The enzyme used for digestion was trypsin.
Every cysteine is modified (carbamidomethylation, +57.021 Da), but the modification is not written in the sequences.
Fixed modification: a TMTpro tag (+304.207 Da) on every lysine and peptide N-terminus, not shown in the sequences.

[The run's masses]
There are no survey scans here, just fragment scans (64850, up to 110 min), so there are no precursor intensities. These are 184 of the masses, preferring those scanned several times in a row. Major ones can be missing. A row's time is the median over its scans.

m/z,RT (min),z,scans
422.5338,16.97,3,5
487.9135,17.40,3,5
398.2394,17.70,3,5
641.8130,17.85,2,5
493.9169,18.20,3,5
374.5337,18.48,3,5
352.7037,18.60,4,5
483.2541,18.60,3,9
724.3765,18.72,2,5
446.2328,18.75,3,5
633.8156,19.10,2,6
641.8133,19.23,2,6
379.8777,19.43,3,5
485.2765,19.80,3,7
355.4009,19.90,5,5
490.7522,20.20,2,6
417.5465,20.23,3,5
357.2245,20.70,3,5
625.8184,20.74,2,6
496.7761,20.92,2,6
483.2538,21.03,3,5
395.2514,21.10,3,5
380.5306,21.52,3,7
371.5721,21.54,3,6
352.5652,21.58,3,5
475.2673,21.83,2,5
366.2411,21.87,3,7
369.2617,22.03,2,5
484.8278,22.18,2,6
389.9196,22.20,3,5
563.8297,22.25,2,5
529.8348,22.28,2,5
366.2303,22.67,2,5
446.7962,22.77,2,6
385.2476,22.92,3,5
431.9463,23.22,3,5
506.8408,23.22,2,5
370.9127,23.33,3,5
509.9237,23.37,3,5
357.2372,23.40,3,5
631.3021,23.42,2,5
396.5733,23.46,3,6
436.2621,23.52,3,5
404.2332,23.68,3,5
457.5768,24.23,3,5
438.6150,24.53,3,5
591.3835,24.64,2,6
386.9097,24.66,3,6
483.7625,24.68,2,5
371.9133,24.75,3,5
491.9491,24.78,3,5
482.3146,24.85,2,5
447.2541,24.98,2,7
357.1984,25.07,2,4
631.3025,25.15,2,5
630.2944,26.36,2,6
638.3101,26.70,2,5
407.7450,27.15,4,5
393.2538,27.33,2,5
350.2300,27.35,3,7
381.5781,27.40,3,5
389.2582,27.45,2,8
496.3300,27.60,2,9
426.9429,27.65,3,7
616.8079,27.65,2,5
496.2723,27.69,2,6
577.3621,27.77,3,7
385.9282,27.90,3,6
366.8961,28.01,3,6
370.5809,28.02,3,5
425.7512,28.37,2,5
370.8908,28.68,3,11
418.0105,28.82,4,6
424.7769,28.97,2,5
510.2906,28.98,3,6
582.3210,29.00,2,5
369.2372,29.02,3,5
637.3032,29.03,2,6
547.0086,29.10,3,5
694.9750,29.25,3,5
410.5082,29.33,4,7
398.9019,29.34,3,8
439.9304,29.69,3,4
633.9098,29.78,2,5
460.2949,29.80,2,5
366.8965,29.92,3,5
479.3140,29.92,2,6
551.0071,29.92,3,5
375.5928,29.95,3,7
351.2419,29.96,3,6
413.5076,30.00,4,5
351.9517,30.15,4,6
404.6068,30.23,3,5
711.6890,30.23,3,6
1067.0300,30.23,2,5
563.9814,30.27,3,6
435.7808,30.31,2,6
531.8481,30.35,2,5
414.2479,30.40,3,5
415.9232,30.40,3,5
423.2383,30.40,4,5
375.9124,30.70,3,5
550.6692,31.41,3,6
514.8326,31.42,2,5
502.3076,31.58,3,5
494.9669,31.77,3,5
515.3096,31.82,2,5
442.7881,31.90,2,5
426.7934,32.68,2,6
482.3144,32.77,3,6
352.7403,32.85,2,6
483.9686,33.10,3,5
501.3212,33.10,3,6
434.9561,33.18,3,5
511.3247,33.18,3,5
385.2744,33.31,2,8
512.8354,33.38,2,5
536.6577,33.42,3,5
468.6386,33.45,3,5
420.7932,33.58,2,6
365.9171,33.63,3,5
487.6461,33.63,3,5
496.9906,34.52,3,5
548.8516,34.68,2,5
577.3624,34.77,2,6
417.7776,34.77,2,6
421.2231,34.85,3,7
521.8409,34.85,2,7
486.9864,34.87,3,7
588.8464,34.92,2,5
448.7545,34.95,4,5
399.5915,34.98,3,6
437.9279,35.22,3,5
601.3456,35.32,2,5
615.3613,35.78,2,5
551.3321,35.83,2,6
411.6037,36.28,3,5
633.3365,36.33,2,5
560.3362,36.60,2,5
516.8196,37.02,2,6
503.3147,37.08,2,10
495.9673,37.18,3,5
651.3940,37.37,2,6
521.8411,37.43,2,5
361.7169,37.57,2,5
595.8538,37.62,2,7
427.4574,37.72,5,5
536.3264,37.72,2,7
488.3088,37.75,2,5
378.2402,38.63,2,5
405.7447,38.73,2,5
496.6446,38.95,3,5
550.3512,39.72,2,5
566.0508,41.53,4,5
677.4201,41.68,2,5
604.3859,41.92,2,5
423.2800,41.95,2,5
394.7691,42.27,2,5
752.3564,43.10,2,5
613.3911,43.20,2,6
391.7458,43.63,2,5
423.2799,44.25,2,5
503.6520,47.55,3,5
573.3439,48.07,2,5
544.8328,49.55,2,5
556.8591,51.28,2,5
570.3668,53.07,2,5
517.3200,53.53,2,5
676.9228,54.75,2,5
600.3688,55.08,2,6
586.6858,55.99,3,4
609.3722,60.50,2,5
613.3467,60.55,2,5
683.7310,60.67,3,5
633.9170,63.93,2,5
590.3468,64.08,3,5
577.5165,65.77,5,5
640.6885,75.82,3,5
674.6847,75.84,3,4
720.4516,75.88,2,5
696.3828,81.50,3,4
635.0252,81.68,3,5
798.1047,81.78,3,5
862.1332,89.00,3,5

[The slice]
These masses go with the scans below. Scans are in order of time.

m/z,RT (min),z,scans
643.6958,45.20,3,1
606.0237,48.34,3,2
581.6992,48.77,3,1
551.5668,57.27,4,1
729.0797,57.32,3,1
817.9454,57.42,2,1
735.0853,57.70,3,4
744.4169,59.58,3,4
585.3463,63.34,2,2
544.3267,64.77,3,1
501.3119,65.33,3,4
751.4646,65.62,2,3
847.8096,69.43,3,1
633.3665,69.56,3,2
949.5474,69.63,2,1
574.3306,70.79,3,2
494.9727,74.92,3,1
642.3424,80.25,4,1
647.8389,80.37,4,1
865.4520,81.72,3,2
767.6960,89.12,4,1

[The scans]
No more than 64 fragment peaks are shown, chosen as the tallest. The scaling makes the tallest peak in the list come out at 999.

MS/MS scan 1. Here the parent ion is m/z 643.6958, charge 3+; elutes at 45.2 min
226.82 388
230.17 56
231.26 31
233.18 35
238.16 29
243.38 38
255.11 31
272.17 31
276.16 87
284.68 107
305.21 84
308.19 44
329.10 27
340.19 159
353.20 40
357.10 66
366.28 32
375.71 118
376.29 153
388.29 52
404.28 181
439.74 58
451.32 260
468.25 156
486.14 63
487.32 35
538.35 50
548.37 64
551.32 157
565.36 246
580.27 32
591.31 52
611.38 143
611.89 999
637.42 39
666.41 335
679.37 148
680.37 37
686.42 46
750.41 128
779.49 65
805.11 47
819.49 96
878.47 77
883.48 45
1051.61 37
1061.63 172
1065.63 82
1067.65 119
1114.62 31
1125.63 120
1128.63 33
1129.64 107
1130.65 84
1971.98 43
Peak labels: y1 +K at 451.32 | y2 +N at 565.36 | y3 +T at 666.41 | y4 +L at 779.49 | y7 +GSQ at 1051.61 | b1 +V at 404.28 | b2 +M[Oxidation] at 551.32 | b3 +Q at 679.37 | b4 +A at 750.41 | b5 +Q at 878.47 | b2-CH4SO at 487.32 | b4-CH4SO at 686.42 | a1 at 376.29 | intact tag at 305.21
Possible identities:
1. VM[Oxidation]QAQGSQLTNK, probability 99%

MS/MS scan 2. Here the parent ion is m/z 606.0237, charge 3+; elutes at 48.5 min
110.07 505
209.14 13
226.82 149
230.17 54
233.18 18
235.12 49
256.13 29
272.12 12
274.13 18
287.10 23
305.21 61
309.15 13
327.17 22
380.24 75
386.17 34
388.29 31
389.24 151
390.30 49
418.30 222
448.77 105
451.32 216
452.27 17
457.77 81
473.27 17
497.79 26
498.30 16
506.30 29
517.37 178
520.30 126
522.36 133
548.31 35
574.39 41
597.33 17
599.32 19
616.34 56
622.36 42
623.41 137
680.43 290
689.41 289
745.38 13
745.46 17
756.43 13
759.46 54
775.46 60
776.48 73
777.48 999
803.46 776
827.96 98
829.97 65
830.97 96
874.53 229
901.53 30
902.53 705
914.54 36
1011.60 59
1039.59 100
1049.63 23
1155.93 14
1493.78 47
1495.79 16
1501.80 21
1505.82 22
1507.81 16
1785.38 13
Peak labels: y1 +K at 451.32 | y2 +A at 522.36 | y3 +T at 623.41 | y4 +G at 680.43 | y5 +P at 777.48 | y5 2+ at 389.24 | y6 +H at 914.54 | y6 2+ at 457.77 | b1 +I at 418.30 | b2 +V at 517.37 | b3 +G at 574.39 | b4 +N[Deamidated] at 689.41 | b5 +N at 803.46 | b6 +V at 902.53 | b7 +H at 1039.59 | b7 2+ at 520.30 | b9 2+ +PG at 597.33 | y5-H2O at 759.46 | y5-H2O 2+ at 380.24 | y6-H2O 2+ at 448.77 | y7-H2O 2+ at 498.30 | a1 at 390.30 | a5 at 775.46 | a6 at 874.53 | a7 at 1011.60 | internal-HP at 235.12 | internal-PGT at 256.13 | internal-VGN[Deamidated] at 272.12 | internal-GN[Deamidated]N at 287.10 | internal-PGTA at 327.17 | internal-VGN[Deamidated]N at 386.17 | imm H at 110.07 | intact tag at 305.21
Possible identities:
1. IVGN[Deamidated]NVHPGTAK, probability 95%

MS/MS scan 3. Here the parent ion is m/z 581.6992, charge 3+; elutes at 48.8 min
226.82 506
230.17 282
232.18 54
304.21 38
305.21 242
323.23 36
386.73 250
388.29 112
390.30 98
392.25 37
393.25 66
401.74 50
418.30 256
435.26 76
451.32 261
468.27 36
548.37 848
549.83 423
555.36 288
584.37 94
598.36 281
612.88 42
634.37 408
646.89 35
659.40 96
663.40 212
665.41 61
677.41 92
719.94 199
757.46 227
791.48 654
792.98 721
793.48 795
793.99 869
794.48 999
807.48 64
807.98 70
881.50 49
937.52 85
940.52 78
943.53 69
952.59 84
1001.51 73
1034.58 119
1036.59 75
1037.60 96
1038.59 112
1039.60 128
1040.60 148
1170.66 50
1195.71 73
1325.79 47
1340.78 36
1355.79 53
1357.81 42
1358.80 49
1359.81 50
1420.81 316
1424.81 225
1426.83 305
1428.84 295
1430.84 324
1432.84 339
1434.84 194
Peak labels: y1 +K at 451.32 | y2 +P at 548.37 | y3 +E at 677.41 | y4 2+ +K at 555.36 | y5 2+ +D at 612.88 | y6 +T at 1325.79 | y6 2+ at 663.40 | b1 +L at 418.30 | b3 +TD at 634.37 | b5 +KE at 1195.71 | b5 2+ at 598.36 | b6 2+ +P at 646.89 | y3-H2O at 659.40 | a1 at 390.30 | intact tag at 305.21
Possible identities:
1. LTDKEPK, probability 99%

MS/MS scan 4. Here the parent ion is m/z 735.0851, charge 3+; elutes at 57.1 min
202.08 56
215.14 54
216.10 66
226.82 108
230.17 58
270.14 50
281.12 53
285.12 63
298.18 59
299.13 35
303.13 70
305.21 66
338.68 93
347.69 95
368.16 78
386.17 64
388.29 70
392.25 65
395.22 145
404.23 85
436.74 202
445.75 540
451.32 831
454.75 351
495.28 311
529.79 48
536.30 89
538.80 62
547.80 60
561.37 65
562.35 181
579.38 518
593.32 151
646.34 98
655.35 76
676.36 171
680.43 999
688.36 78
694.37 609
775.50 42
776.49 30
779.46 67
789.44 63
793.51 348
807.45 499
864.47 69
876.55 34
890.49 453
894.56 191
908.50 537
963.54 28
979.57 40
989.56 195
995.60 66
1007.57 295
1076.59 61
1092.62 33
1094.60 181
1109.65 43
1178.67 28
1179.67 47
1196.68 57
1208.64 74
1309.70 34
Peak labels: y1 +K at 451.32 | y2 +Q at 579.38 | y3 +T at 680.43 | y4 +L at 793.51 | y5 +T at 894.56 | y6 +T at 995.60 | y7 +N at 1109.65 | y8 +S at 1196.68 | b1 +S at 392.25 | b3 +GS at 536.30 | b4 +G at 593.32 | b5 +T at 694.37 | b6 +L at 807.45 | b7 +T at 908.50 | b8 +V at 1007.57 | b9 +S at 1094.60 | b10 +N at 1208.64 | b11 +T at 1309.70 | y2-H2O at 561.37 | y2-NH3 at 562.35 | y4-H2O at 775.50 | y4-NH3 at 776.49 | y5-H2O at 876.55 | y7-NH3 at 1092.62 | y8-H2O at 1178.67 | b5-H2O at 676.36 | b6-H2O at 789.44 | b7-H2O at 890.49 | b8-H2O at 989.56 | b9-H2O at 1076.59 | a6 at 779.46 | a8 at 979.57 | internal-SN at 202.08 | internal-TL at 215.14 | internal-NT at 216.10 | internal-SNT-H2O at 285.12 | internal-SNT at 303.13 | intact tag at 305.21
Possible identities:
1. SGSGTLTVSNTTLTQK, probability 99%

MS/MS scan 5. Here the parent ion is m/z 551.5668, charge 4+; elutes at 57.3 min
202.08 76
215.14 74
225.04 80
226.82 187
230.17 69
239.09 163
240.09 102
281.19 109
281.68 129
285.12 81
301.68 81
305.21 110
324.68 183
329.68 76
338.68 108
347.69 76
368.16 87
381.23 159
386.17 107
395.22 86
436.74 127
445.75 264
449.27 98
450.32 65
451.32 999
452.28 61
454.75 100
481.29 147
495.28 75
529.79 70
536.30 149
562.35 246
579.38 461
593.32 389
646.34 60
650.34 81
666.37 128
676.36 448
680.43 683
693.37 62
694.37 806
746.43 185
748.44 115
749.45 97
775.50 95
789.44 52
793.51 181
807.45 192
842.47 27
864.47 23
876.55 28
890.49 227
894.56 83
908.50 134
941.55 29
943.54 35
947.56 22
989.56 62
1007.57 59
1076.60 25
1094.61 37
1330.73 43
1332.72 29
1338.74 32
Same neutral mass as scan 4, at another charge and at about the same time. Recurring here: that scan's b7, b8, b9, y1, y2, y3, y4 and y5.
Peak labels: y1 +K at 451.32 | y2 +Q at 579.38 | y3 +T at 680.43 | y4 +L at 793.51 | y5 +T at 894.56 | b2 +SG at 449.27 | b3 +S at 536.30 | b4 +G at 593.32 | b5 +T at 694.37 | b6 +L at 807.45 | b7 +T at 908.50 | b8 +V at 1007.57 | b9 +S at 1094.61 | y2-NH3 at 562.35 | y2-NH3 2+ at 281.68 | y4-H2O at 775.50 | y5-H2O at 876.55 | y11-H2O 2+ at 746.43 | b5-H2O at 676.36 | b6-H2O at 789.44 | b7-H2O at 890.49 | b8-H2O at 989.56 | b9-H2O at 1076.60 | a5 at 666.37 | internal-SN at 202.08 | internal-TL at 215.14 | intact tag at 305.21
Possible identities:
1. SGSGTLTVSNTTLTQK, probability 99%

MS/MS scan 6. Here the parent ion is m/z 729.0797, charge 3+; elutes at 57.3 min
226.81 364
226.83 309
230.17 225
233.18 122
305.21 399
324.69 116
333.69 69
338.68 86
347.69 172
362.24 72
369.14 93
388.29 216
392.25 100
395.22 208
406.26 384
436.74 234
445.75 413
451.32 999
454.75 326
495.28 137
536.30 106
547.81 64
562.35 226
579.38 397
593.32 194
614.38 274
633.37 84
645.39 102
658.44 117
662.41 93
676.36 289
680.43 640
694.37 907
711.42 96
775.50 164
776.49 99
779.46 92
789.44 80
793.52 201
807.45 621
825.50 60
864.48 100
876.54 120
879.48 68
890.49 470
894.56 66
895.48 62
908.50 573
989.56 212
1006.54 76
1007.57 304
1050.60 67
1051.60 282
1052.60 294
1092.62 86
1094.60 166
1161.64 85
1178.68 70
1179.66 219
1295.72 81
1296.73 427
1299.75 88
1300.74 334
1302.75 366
Compared with scan 4, the neutral mass is about 18.02 Da lighter. Recurring here: that scan's b7, b8, b9, y1, y2, y3, y4 and y5. Moved by the same mass: that scan's y8 to 1178.68.
Peak labels: y1 +K at 451.32 | y2 +Q at 579.38 | y3 +T at 680.43 | y4 +L at 793.52 | y5 +T at 894.56 | y8 +SNT[Dehydrated] at 1178.68 | b1 +S at 392.25 | b3 +GS at 536.30 | b4 +G at 593.32 | b5 +T at 694.37 | b6 +L at 807.45 | b7 +T at 908.50 | b8 +V at 1007.57 | b9 +S at 1094.60 | y2-NH3 at 562.35 | y3-H2O at 662.41 | y4-H2O at 775.50 | y4-NH3 at 776.49 | y5-H2O at 876.54 | y8-NH3 at 1161.64 | b5-H2O at 676.36 | b6-H2O at 789.44 | b7-H2O at 890.49 | b8-H2O at 989.56 | a6 at 779.46 | intact tag at 305.21
Possible identities:
1. SGSGTLTVSNT[Dehydrated]TLTQK, probability 70%
2. SGSGTLTVSNTT[Dehydrated]LTQK, probability 15%

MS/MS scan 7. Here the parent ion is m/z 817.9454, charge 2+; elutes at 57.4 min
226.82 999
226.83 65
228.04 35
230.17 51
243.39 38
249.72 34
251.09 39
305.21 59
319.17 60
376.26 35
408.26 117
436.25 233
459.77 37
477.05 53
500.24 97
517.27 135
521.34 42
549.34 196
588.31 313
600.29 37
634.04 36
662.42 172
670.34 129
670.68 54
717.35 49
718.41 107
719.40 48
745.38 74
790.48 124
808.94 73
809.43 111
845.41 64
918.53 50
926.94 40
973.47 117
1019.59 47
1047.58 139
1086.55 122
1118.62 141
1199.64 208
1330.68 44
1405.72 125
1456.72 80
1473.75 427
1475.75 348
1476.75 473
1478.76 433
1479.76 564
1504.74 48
Peak labels: y3 +SGR at 319.17 | y5 +PT at 517.27 | y6 +A at 588.31 | y7 +E at 717.35 | y8 +Q at 845.41 | y9 +Q at 973.47 | y10 +L at 1086.55 | y11 +L at 1199.64 | b1 +M at 436.25 | b2 +L at 549.34 | b3 +L at 662.42 | b4 +Q at 790.48 | b5 +Q at 918.53 | b6 +E at 1047.58 | b7 +A at 1118.62 | y5-NH3 at 500.24 | a1 at 408.26 | a2 at 521.34 | a6 at 1019.59 | precursor-H2O 2+ at 808.94 | precursor-NH3 2+ at 809.43 | intact tag at 305.21
Possible identities:
1. MLLQQEAPTSGR, probability 99%

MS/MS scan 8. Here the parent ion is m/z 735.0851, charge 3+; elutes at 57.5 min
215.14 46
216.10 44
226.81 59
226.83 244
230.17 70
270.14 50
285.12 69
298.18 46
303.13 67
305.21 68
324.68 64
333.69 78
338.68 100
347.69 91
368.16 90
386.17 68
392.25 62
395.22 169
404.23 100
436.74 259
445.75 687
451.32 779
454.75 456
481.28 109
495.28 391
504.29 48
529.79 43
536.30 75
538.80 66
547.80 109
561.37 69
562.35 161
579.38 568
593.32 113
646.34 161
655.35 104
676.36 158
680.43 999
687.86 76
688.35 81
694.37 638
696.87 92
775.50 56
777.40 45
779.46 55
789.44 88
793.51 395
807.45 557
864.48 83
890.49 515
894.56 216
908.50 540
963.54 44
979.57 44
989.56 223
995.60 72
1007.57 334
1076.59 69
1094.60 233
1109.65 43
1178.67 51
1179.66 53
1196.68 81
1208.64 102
The same precursor as scan 4 and at about the same time. Shared peaks include scan 4's y1, y2, y3, y4, y5, y6, y7 and y8.
Peak labels: y1 +K at 451.32 | y2 +Q at 579.38 | y3 +T at 680.43 | y4 +L at 793.51 | y5 +T at 894.56 | y6 +T at 995.60 | y7 +N at 1109.65 | y8 +S at 1196.68 | b1 +S at 392.25 | b3 +GS at 536.30 | b4 +G at 593.32 | b5 +T at 694.37 | b6 +L at 807.45 | b7 +T at 908.50 | b8 +V at 1007.57 | b9 +S at 1094.60 | b10 +N at 1208.64 | y2-H2O at 561.37 | y2-NH3 at 562.35 | y4-H2O at 775.50 | y8-H2O at 1178.67 | y8-NH3 at 1179.66 | b5-H2O at 676.36 | b6-H2O at 789.44 | b7-H2O at 890.49 | b8-H2O at 989.56 | b9-H2O at 1076.59 | a6 at 779.46 | a8 at 979.57 | internal-TL at 215.14 | internal-NT at 216.10 | internal-SNT-H2O at 285.12 | internal-SNT at 303.13 | intact tag at 305.21
Possible identities:
1. SGSGTLTVSNTTLTQK, probability 99%

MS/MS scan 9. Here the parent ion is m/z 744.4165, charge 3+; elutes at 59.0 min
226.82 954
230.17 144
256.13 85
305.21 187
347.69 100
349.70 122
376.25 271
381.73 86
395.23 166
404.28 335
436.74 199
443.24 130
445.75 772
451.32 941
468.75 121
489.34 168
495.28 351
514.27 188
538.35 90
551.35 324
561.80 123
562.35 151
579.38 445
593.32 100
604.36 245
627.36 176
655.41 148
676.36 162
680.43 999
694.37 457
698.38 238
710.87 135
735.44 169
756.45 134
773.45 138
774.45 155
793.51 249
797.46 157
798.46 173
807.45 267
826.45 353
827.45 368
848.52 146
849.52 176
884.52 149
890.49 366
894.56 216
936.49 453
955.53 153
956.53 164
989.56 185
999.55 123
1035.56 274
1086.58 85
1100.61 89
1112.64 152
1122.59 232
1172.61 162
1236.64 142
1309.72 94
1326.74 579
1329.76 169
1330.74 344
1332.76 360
Against scan 5, this peptide measures about 27.99 Da heavier. Recurring here: scan 5's b4, b5, b6, y1, y2, y3, y4 and y5. Moved by the same mass: that scan's b7 to 936.49, b8 to 1035.56, b9 to 1122.59.
Peak labels: y1 +K at 451.32 | y2 +Q at 579.38 | y3 +T at 680.43 | y4 +L at 793.51 | y5 +T at 894.56 | b4 at 593.32 | b5 +T at 694.37 | b6 +L at 807.45 | b7 +T[Formyl] at 936.49 | b8 +V at 1035.56 | b9 +S at 1122.59 | b10 +N at 1236.64 | y2-NH3 at 562.35 | b5-H2O at 676.36 | intact tag at 305.21
Possible identities:
1. SGSGTLT[Formyl]VSNTTLTQK, probability 90%

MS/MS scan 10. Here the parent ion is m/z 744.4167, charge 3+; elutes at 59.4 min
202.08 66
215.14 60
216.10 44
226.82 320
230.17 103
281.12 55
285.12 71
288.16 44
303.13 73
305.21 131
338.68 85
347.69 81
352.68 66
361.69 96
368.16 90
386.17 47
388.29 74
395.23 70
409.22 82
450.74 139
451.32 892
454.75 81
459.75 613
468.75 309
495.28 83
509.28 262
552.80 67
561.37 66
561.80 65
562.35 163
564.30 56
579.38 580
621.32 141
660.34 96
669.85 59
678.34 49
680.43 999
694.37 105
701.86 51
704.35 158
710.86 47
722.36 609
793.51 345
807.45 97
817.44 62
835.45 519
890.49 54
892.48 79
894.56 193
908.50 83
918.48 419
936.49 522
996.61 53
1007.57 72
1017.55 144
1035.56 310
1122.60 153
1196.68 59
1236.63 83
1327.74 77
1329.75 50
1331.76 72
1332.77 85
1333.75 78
Peak labels: y1 +K at 451.32 | y2 +Q at 579.38 | y3 +T at 680.43 | y4 +L at 793.51 | y5 +T at 894.56 | y8 +SNT at 1196.68 | b3 +SGS[Formyl] at 564.30 | b4 +G at 621.32 | b5 +T at 722.36 | b6 +L at 835.45 | b7 +T at 936.49 | b8 +V at 1035.56 | b9 +S at 1122.60 | b10 +N at 1236.63 | y2-H2O at 561.37 | y2-NH3 at 562.35 | b5-H2O at 704.35 | b6-H2O at 817.44 | b7-H2O at 918.48 | b8-H2O at 1017.55 | a5 at 694.37 | a6 at 807.45 | a7 at 908.50 | a8 at 1007.57 | internal-SN at 202.08 | internal-TL at 215.14 | internal-NT at 216.10 | internal-SNT-H2O at 285.12 | internal-TVS at 288.16 | internal-SNT at 303.13 | intact tag at 305.21
Possible identities:
1. SGS[Formyl]GTLTVSNTTLTQK, probability 45%
2. S[Formyl]GSGTLTVSNTTLTQK, probability 40%

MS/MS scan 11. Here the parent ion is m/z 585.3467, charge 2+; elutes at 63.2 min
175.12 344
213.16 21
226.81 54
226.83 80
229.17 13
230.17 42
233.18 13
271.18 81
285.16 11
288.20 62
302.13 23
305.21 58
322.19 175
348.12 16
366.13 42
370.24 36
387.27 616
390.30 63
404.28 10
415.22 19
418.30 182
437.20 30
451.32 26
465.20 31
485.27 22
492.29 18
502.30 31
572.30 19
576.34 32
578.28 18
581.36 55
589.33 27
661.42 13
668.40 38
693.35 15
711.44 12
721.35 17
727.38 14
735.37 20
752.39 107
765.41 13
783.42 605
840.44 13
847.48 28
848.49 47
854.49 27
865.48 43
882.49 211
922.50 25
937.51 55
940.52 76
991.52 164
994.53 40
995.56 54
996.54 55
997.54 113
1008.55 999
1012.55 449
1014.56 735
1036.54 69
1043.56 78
Peak labels: y1 +R at 175.12 | y2 +L at 288.20 | y3 +V at 387.27 | y4 +D at 502.30 | y5 +S at 589.33 | y6 +Y at 752.39 | b1 +I at 418.30 | b2 +Y at 581.36 | b3 +S at 668.40 | b4 +D at 783.42 | b5 +V at 882.49 | y2-NH3 at 271.18 | y3-NH3 at 370.24 | y4-NH3 at 485.27 | y5-NH3 at 572.30 | y6-NH3 at 735.37 | b4-H2O at 765.41 | a1 at 390.30 | a5 at 854.49 | precursor-H2O 2+ at 576.34 | internal-VL at 213.16 | internal-SDV at 302.13 | internal-YSD-H2O at 348.12 | internal-YSD at 366.13 | internal-SDVL at 415.22 | internal-YSDV at 465.20 | intact tag at 305.21
Possible identities:
1. IYSDVLR, probability 99%

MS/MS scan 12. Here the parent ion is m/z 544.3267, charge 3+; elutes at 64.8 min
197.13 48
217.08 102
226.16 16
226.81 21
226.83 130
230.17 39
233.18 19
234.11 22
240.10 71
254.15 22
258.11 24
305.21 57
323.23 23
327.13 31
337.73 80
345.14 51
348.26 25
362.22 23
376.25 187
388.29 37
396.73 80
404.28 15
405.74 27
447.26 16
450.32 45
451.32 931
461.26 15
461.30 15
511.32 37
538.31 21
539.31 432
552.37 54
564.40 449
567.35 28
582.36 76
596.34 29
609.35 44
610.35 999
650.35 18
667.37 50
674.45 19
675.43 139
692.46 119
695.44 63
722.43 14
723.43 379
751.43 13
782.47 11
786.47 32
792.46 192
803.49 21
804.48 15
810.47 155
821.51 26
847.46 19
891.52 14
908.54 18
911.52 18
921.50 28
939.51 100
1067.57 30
Peak labels: y1 +K at 451.32 | y1 2+ at 226.16 | y2 +L at 564.40 | y3 +Q at 692.46 | y4 +E at 821.51 | y5 +S at 908.54 | y6 2+ +L at 511.32 | b1 +A at 376.25 | b2 +Y at 539.31 | b3 +A at 610.35 | b4 +L at 723.43 | b5 +S at 810.47 | b6 +E at 939.51 | b7 +Q at 1067.57 | y3-H2O at 674.45 | y3-NH3 at 675.43 | y4-H2O at 803.49 | y4-NH3 at 804.48 | y5-NH3 at 891.52 | b5-H2O at 792.46 | b6-H2O at 921.50 | a1 at 348.26 | a3 at 582.36 | a4 at 695.44 | a5 at 782.47 | a6 at 911.52 | internal-SE at 217.08 | internal-EQ-H2O at 240.10 | internal-EQ at 258.11 | internal-SEQ-H2O at 327.13 | internal-SEQ at 345.14 | intact tag at 305.21
Possible identities:
1. AYALSEQLK, probability 99%

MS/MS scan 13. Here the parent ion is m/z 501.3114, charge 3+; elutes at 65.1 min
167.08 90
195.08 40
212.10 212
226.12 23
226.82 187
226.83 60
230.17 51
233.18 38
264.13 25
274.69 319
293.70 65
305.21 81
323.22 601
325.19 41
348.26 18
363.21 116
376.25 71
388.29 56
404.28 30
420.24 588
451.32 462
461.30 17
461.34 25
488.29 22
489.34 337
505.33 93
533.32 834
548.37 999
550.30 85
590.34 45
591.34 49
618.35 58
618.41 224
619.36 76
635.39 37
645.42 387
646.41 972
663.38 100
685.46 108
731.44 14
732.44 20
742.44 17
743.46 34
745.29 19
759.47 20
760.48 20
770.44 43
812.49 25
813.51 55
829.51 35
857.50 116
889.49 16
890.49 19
Peak labels: y1 +K at 451.32 | y2 +P at 548.37 | y2 2+ at 274.69 | y3 +P at 645.42 | y3 2+ at 323.22 | y4 +N at 759.47 | b1 +D at 420.24 | b2 +L at 533.32 | b3 +L at 646.41 | b4 +P at 743.46 | b5 +N at 857.50 | y4-NH3 at 742.44 | a2 at 505.33 | a3 at 618.41 | a5 at 829.51 | internal-PN at 212.10 | internal-LPN at 325.19 | intact tag at 305.21
Possible identities:
1. DLLPNPPK, probability 99%

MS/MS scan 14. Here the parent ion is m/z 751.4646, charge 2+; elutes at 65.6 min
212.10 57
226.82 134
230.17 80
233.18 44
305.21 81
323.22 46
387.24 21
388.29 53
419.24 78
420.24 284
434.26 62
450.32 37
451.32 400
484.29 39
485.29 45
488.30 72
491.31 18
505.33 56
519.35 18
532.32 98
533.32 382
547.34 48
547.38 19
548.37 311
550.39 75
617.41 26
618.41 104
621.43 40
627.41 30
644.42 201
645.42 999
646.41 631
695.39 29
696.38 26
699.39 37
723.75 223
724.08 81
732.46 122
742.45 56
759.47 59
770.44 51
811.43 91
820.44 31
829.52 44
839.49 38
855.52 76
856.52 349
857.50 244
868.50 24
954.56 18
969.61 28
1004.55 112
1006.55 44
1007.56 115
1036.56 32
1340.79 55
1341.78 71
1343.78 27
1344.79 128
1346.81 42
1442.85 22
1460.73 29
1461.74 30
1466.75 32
Same neutral mass as scan 13, in a different charge state. Recurring here: scan 13's b1, b2, b3, b5, y1, y2, y3 and y4.
Peak labels: y1 +K at 451.32 | y2 +P at 548.37 | y3 +P at 645.42 | y4 +N at 759.47 | y5 +P at 856.52 | y6 +L at 969.61 | b1 +D at 420.24 | b2 +L at 533.32 | b3 +L at 646.41 | b5 +PN at 857.50 | b6 +P at 954.56 | y3-H2O at 627.41 | b5-H2O at 839.49 | a2 at 505.33 | a3 at 618.41 | a5 at 829.52 | internal-PN at 212.10 | intact tag at 305.21
Possible identities:
1. DLLPNPPK, probability 99%

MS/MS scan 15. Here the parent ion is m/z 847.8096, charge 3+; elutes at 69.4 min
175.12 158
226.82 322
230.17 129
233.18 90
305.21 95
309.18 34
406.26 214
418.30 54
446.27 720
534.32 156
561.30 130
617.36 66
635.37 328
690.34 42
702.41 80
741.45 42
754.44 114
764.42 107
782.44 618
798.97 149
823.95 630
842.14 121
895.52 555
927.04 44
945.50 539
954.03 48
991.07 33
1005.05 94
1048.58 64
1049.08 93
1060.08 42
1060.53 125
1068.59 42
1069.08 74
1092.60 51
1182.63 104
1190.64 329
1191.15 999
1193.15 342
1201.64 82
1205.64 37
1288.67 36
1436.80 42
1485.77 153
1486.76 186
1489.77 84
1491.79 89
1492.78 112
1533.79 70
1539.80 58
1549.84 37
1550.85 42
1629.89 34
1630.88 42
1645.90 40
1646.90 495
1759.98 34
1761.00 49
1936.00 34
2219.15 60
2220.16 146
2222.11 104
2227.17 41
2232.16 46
Peak labels: y1 +R at 175.12 | y4 +SIA at 446.27 | y5 +D at 561.30 | y6 +E at 690.34 | y9 +AAL at 945.50 | y10 +D at 1060.53 | y12 +GK at 1549.84 | y13 +P at 1646.90 | y13 2+ at 823.95 | y14 +I at 1759.98 | y15 2+ +F at 954.03 | y17 2+ +QT at 1068.59 | b1 +T at 406.26 | b2 +Q at 534.32 | b3 +T at 635.37 | b4 +F at 782.44 | b5 +I at 895.52 | b8 2+ +PGK at 741.45 | b9 2+ +D at 798.97 | b13 2+ at 991.07 | b14 2+ +D at 1048.58 | y17-NH3 2+ at 1060.08 | b3-H2O at 617.36 | b4-H2O at 764.42 | a4 at 754.44 | precursor-NH3 3+ at 842.14 | internal-PGKD at 702.41 | intact tag at 305.21 | b14 2+ 13C at 1049.08 | y17 2+ 13C at 1069.08 | y12 13C at 1550.85 | y14 13C at 1761.00
Possible identities:
1. TQTFIPGKDAALEDSIAR, probability 99%

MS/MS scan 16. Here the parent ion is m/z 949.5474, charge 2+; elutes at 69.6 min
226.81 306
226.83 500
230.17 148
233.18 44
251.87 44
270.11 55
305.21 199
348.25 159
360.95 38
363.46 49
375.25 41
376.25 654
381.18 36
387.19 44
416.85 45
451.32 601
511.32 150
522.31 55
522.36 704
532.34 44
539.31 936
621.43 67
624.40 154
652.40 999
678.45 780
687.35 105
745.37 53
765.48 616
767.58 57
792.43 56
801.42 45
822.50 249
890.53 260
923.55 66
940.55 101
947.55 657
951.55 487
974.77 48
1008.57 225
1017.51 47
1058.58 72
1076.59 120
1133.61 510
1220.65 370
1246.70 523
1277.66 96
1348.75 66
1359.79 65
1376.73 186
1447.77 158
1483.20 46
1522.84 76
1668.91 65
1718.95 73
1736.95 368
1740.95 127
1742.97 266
Peak labels: y1 +K at 451.32 | y2 +A at 522.36 | y3 +V at 621.43 | y4 +G at 678.45 | y6 +PD at 890.53 | y7 +G at 947.55 | y8 +E at 1076.59 | y9 +G at 1133.61 | y10 +L at 1246.70 | y11 +I at 1359.79 | y12 +Y at 1522.84 | b1 +A at 376.25 | b2 +Y at 539.31 | b3 +I at 652.40 | b4 +L at 765.48 | b5 +G at 822.50 | b6 +E at 951.55 | b7 +G at 1008.57 | b9 +PD at 1220.65 | b11 +GV at 1376.73 | b12 +A at 1447.77 | y8-H2O at 1058.58 | a1 at 348.25 | a2 at 511.32 | a3 at 624.40 | a6 at 923.55 | a11 at 1348.75 | precursor-H2O 2+ at 940.55 | internal-GPD at 270.11 | intact tag at 305.21
Possible identities:
1. AYILGEGPDGVAK, probability 99%

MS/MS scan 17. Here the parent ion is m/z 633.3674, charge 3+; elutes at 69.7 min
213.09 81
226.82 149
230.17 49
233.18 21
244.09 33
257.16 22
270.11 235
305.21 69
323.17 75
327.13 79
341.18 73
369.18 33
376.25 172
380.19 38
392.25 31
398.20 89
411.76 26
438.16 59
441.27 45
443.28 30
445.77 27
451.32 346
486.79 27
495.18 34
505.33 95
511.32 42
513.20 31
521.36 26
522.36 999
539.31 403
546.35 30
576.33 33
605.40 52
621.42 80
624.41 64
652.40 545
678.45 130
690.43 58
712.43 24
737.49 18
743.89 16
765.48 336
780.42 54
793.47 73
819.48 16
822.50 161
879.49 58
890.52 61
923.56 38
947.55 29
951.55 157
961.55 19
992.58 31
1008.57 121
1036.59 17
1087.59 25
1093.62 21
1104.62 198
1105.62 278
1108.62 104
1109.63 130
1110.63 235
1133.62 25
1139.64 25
The same neutral mass as scan 16, at another charge and at about the same time. The peaks in common include that scan's b7, y1, y2, y3, y4, y6, y7 and y9.
Peak labels: y1 +K at 451.32 | y2 +A at 522.36 | y3 +V at 621.42 | y4 +G at 678.45 | y5 +D at 793.47 | y6 +P at 890.52 | y6 2+ at 445.77 | y7 +G at 947.55 | y9 +GE at 1133.62 | b1 +A at 376.25 | b2 +Y at 539.31 | b3 +I at 652.40 | b4 +L at 765.48 | b5 +G at 822.50 | b6 +E at 951.55 | b7 +G at 1008.57 | b8 +P at 1105.62 | y2-NH3 at 505.33 | a2 at 511.32 | a3 at 624.41 | a4 at 737.49 | a6 at 923.56 | internal-PD at 213.09 | internal-GEG at 244.09 | internal-GPD at 270.11 | internal-GPDG at 327.13 | internal-PDGV at 369.18 | intact tag at 305.21
Possible identities:
1. AYILGEGPDGVAK, probability 99%
Looks chimeric with: AAEFGVLVR, charge 2, m/z 633.38; its peaks: b3 at 576.33 | y6 at 690.43 | b5 at 780.42 | y7 at 819.48 | b6 at 879.49 | b7 at 992.58

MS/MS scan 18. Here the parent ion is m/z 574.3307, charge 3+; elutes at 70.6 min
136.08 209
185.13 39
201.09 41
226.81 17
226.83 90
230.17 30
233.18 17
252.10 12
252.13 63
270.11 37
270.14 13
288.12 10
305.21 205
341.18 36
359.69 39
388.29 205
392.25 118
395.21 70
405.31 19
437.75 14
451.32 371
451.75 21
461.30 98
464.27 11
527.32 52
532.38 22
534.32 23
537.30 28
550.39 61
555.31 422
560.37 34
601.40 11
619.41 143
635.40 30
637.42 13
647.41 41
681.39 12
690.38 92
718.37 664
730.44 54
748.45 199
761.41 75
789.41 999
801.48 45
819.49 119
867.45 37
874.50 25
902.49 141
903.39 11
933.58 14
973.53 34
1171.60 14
Peak labels: none
Possible identities: not identified

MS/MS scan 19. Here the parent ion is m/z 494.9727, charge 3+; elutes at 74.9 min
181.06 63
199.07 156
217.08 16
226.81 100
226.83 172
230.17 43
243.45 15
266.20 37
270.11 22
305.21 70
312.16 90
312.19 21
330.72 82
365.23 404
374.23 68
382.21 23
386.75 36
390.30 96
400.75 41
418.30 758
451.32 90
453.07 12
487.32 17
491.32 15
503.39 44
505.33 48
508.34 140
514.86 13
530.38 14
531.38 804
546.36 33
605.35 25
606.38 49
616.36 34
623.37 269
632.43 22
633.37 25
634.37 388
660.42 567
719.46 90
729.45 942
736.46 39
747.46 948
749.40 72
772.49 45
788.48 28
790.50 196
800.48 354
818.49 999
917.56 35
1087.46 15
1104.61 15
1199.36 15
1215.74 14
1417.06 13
Peak labels: y1 +K at 451.32 | y3 +GD at 623.37 | y3 2+ at 312.19 | y4 +L at 736.46 | b1 +I at 418.30 | b2 +I at 531.38 | b4 +SE at 747.46 | b6 +LG at 917.56 | y3-H2O at 605.35 | b4-H2O at 729.45 | a1 at 390.30 | a2 at 503.39 | a4 at 719.46 | internal-SE-H2O at 199.07 | internal-SE at 217.08 | intact tag at 305.21
Possible identities:
1. IISELGDK, probability 55%
2. IIESLGDK, probability 30%

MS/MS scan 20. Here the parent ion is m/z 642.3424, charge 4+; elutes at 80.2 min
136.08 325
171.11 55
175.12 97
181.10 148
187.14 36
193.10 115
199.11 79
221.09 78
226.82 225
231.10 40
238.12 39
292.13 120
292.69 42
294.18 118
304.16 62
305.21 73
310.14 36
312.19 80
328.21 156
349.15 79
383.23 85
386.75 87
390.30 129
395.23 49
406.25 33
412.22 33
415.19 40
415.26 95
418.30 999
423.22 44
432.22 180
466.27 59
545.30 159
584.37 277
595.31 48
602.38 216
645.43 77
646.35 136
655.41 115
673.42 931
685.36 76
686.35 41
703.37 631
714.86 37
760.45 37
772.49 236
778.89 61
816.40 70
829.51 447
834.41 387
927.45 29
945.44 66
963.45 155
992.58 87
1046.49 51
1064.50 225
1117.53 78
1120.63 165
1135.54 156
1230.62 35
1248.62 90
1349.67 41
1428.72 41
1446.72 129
Peak labels: y1 +R at 175.12 | y2 +E at 304.16 | y3 +Q at 432.22 | y4 +L at 545.30 | y5 +T at 646.35 | y6 +G at 703.37 | y7 +M at 834.41 | y8 +E at 963.45 | y9 +T at 1064.50 | y10 +A at 1135.54 | y11 +L at 1248.62 | y12 +T at 1349.67 | y13 +P at 1446.72 | b1 +I at 418.30 | b3 +PS at 602.38 | b4 +A at 673.42 | b5 +V at 772.49 | b6 +G at 829.51 | b7 +Y at 992.58 | b8 +Q at 1120.63 | y3-NH3 at 415.19 | y6-H2O at 685.36 | y6-NH3 at 686.35 | y7-H2O at 816.40 | y8-H2O at 945.44 | y9-H2O at 1046.49 | y10-H2O at 1117.53 | y11-H2O at 1230.62 | y13-H2O at 1428.72 | y13-H2O 2+ at 714.86 | y14-H2O 2+ at 778.89 | b3-H2O at 584.37 | b4-H2O at 655.41 | a1 at 390.30 | a4 at 645.43 | internal-AV at 171.11 | internal-PT-H2O at 181.10 | internal-GY-CO at 193.10 | internal-PT at 199.11 | internal-GY at 221.09 | internal-TE at 231.10 | internal-YQ at 292.13 | internal-PTL-H2O at 294.18 | internal-PTL at 312.19 | internal-GYQ at 349.15 | internal-PTLA at 383.23 | internal-PSAVG at 412.22 | imm Y at 136.08 | intact tag at 305.21
Possible identities:
1. IPSAVGYQPTLATEMGTLQER, probability 99%

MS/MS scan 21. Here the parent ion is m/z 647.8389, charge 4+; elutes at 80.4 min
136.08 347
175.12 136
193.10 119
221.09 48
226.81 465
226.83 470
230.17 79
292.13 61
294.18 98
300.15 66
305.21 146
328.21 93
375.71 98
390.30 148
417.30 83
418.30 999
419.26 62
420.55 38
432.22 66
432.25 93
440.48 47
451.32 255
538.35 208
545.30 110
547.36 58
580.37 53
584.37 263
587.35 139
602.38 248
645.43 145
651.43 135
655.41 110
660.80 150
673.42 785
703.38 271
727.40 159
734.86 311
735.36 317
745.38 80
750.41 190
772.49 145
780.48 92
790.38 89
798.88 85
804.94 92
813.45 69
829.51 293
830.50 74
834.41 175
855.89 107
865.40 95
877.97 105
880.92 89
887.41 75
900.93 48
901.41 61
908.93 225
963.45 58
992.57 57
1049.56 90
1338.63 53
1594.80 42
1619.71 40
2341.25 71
Relative to scan 20, this peptide measures about 21.99 Da heavier. Recurring here: that scan's b5, b6, b7, y1, y3, y4, y6 and y7.
Peak labels: y1 +R at 175.12 | y3 +QE at 432.22 | y4 +L at 545.30 | y6 +GT at 703.38 | y7 +M at 834.41 | y13 2+ at 734.86 | y14 2+ +Q at 798.88 | y16 2+ +GY at 908.93 | b1 +I at 418.30 | b3 +PS at 602.38 | b4 +A at 673.42 | b5 +V at 772.49 | b6 +G at 829.51 | b7 +Y at 992.57 | y14-NH3 2+ at 790.38 | b3-H2O at 584.37 | b4-H2O at 655.41 | a1 at 390.30 | a4 at 645.43 | internal-GY-CO at 193.10 | internal-GY at 221.09 | internal-YQ at 292.13 | imm Y at 136.08 | intact tag at 305.21 | y13 2+ 13C at 735.36
Possible identities:
1. IPSAVGYQPTLATEMGTLQER, carrying a sodium ion in place of a proton (+21.982 Da) at an undetermined site, probability 90%

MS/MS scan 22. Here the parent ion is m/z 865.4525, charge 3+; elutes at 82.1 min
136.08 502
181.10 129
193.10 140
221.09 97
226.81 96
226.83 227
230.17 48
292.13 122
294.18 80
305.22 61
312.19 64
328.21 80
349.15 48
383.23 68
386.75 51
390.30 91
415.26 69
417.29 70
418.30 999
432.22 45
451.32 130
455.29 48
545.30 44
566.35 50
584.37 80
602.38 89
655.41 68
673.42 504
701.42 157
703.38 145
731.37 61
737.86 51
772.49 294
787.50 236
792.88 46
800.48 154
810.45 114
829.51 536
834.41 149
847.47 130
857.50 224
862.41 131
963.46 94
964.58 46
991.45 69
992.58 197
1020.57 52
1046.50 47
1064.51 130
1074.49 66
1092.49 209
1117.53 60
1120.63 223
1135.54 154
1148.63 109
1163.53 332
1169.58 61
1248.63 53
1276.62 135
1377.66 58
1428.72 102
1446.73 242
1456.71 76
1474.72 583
Compared with scan 20, this peptide measures about 28.00 Da heavier. The peaks in common include that scan's y3, y4, y6, y7, y8, y9, y10 and y11. Shifted by that mass: scan 20's y12 to 1377.66, y13 to 1474.72.
Peak labels: y3 +QER at 432.22 | y4 +L at 545.30 | y6 +GT at 703.38 | y7 +M at 834.41 | y8 +E at 963.46 | y9 +T at 1064.51 | y10 +A at 1135.54 | y11 +L at 1248.63 | y12 +T[Formyl] at 1377.66 | y13 +P at 1474.72 | y13 2+ at 737.86 | b1 +I at 418.30 | b3 +PS at 602.38 | b4 +A at 673.42 | b5 +V at 772.49 | b6 +G at 829.51 | b7 +Y at 992.58 | b8 +Q at 1120.63 | y9-H2O at 1046.50 | y10-H2O at 1117.53 | y13-H2O at 1456.71 | y14-H2O 2+ at 792.88 | b3-H2O at 584.37 | b4-H2O at 655.41 | a1 at 390.30 | a7 at 964.58 | internal-GY-CO at 193.10 | internal-GY at 221.09 | internal-YQ at 292.13 | internal-GYQ at 349.15 | imm Y at 136.08 | intact tag at 305.22
Possible identities:
1. IPSAVGYQPT[Formyl]LATEMGTLQER, probability 65%
2. IPSAVGYQPTLAT[Formyl]EMGTLQER, probability 10%
3. IPSAVGYQPTLATEMGT[Formyl]LQER, probability 10%

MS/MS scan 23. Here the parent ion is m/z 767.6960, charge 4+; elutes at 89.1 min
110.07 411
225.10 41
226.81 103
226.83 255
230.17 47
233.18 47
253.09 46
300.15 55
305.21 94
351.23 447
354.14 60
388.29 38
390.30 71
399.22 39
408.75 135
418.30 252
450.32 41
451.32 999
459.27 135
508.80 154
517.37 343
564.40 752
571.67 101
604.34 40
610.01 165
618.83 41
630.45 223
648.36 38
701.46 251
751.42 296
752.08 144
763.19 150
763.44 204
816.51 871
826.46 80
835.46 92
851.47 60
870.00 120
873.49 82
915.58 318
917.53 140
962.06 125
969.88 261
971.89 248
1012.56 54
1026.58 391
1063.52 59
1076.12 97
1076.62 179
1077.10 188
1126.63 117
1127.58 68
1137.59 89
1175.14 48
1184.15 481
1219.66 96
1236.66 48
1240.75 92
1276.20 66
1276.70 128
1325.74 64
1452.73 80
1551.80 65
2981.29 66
Peak labels: y1 +K at 451.32 | y2 +L at 564.40 | y3 +H at 701.46 | y3 2+ at 351.23 | y4 2+ +D at 408.75 | y5 +T at 917.53 | y5 2+ at 459.27 | y6 2+ +V at 508.80 | y12 3+ at 571.67 | y13 3+ +D at 610.01 | y14 3+ +D at 648.36 | y16 2+ +PL at 1077.10 | y17 3+ +V at 751.42 | y19 2+ +AD at 1219.66 | y20 2+ +L at 1276.20 | y21 2+ +V at 1325.74 | b1 +L at 418.30 | b2 +V at 517.37 | b3 +L at 630.45 | b5 +AD at 816.51 | b6 +V at 915.58 | b9 +PLD at 1240.75 | b13 2+ at 870.00 | b15 2+ +LA at 962.06 | b16 2+ +E at 1026.58 | b17 2+ +V at 1076.12 | b19 2+ +TD at 1184.15 | b20 3+ +H at 835.46 | b19-H2O 2+ at 1175.14 | a1 at 390.30 | precursor-H2O 4+ at 763.19 | precursor-NH3 4+ at 763.44 | internal-DH-CO at 225.10 | internal-DH at 253.09 | internal-LAD at 300.15 | internal-TDH at 354.14 | internal-VLAD at 399.22 | imm H at 110.07 | intact tag at 305.21 | b17 2+ 13C at 1076.62 | y20 2+ 13C at 1276.70
Possible identities:
1. LVLADVPLDDRQVLAEVTDHLK, probability 99%

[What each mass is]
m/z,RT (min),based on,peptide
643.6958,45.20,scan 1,VM[Oxidation]QAQGSQLTNK
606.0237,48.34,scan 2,IVGN[Deamidated]NVHPGTAK
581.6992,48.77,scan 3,LTDKEPK
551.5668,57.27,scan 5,SGSGTLTVSNTTLTQK
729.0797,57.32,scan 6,SGSGTLTVSNT[Dehydrated]TLTQK (site uncertain)
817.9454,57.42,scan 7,MLLQQEAPTSGR
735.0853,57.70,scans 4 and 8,SGSGTLTVSNTTLTQK
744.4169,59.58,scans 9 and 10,SGSGTLT[Formyl]VSNTTLTQK
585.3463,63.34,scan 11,IYSDVLR
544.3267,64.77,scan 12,AYALSEQLK
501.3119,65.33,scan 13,DLLPNPPK
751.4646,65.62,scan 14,DLLPNPPK
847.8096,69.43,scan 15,TQTFIPGKDAALEDSIAR
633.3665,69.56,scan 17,AYILGEGPDGVAK
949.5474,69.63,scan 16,AYILGEGPDGVAK
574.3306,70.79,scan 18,unknown
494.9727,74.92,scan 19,IISELGDK (uncertain)
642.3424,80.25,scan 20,IPSAVGYQPTLATEMGTLQER
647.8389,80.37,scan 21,IPSAVGYQPTLATEMGTLQER with a sodium ion in place of a proton (+21.982 Da); the site is not settled
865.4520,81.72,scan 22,IPSAVGYQPT[Formyl]LATEMGTLQER (site uncertain)
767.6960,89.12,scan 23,LVLADVPLDDRQVLAEVTDHLK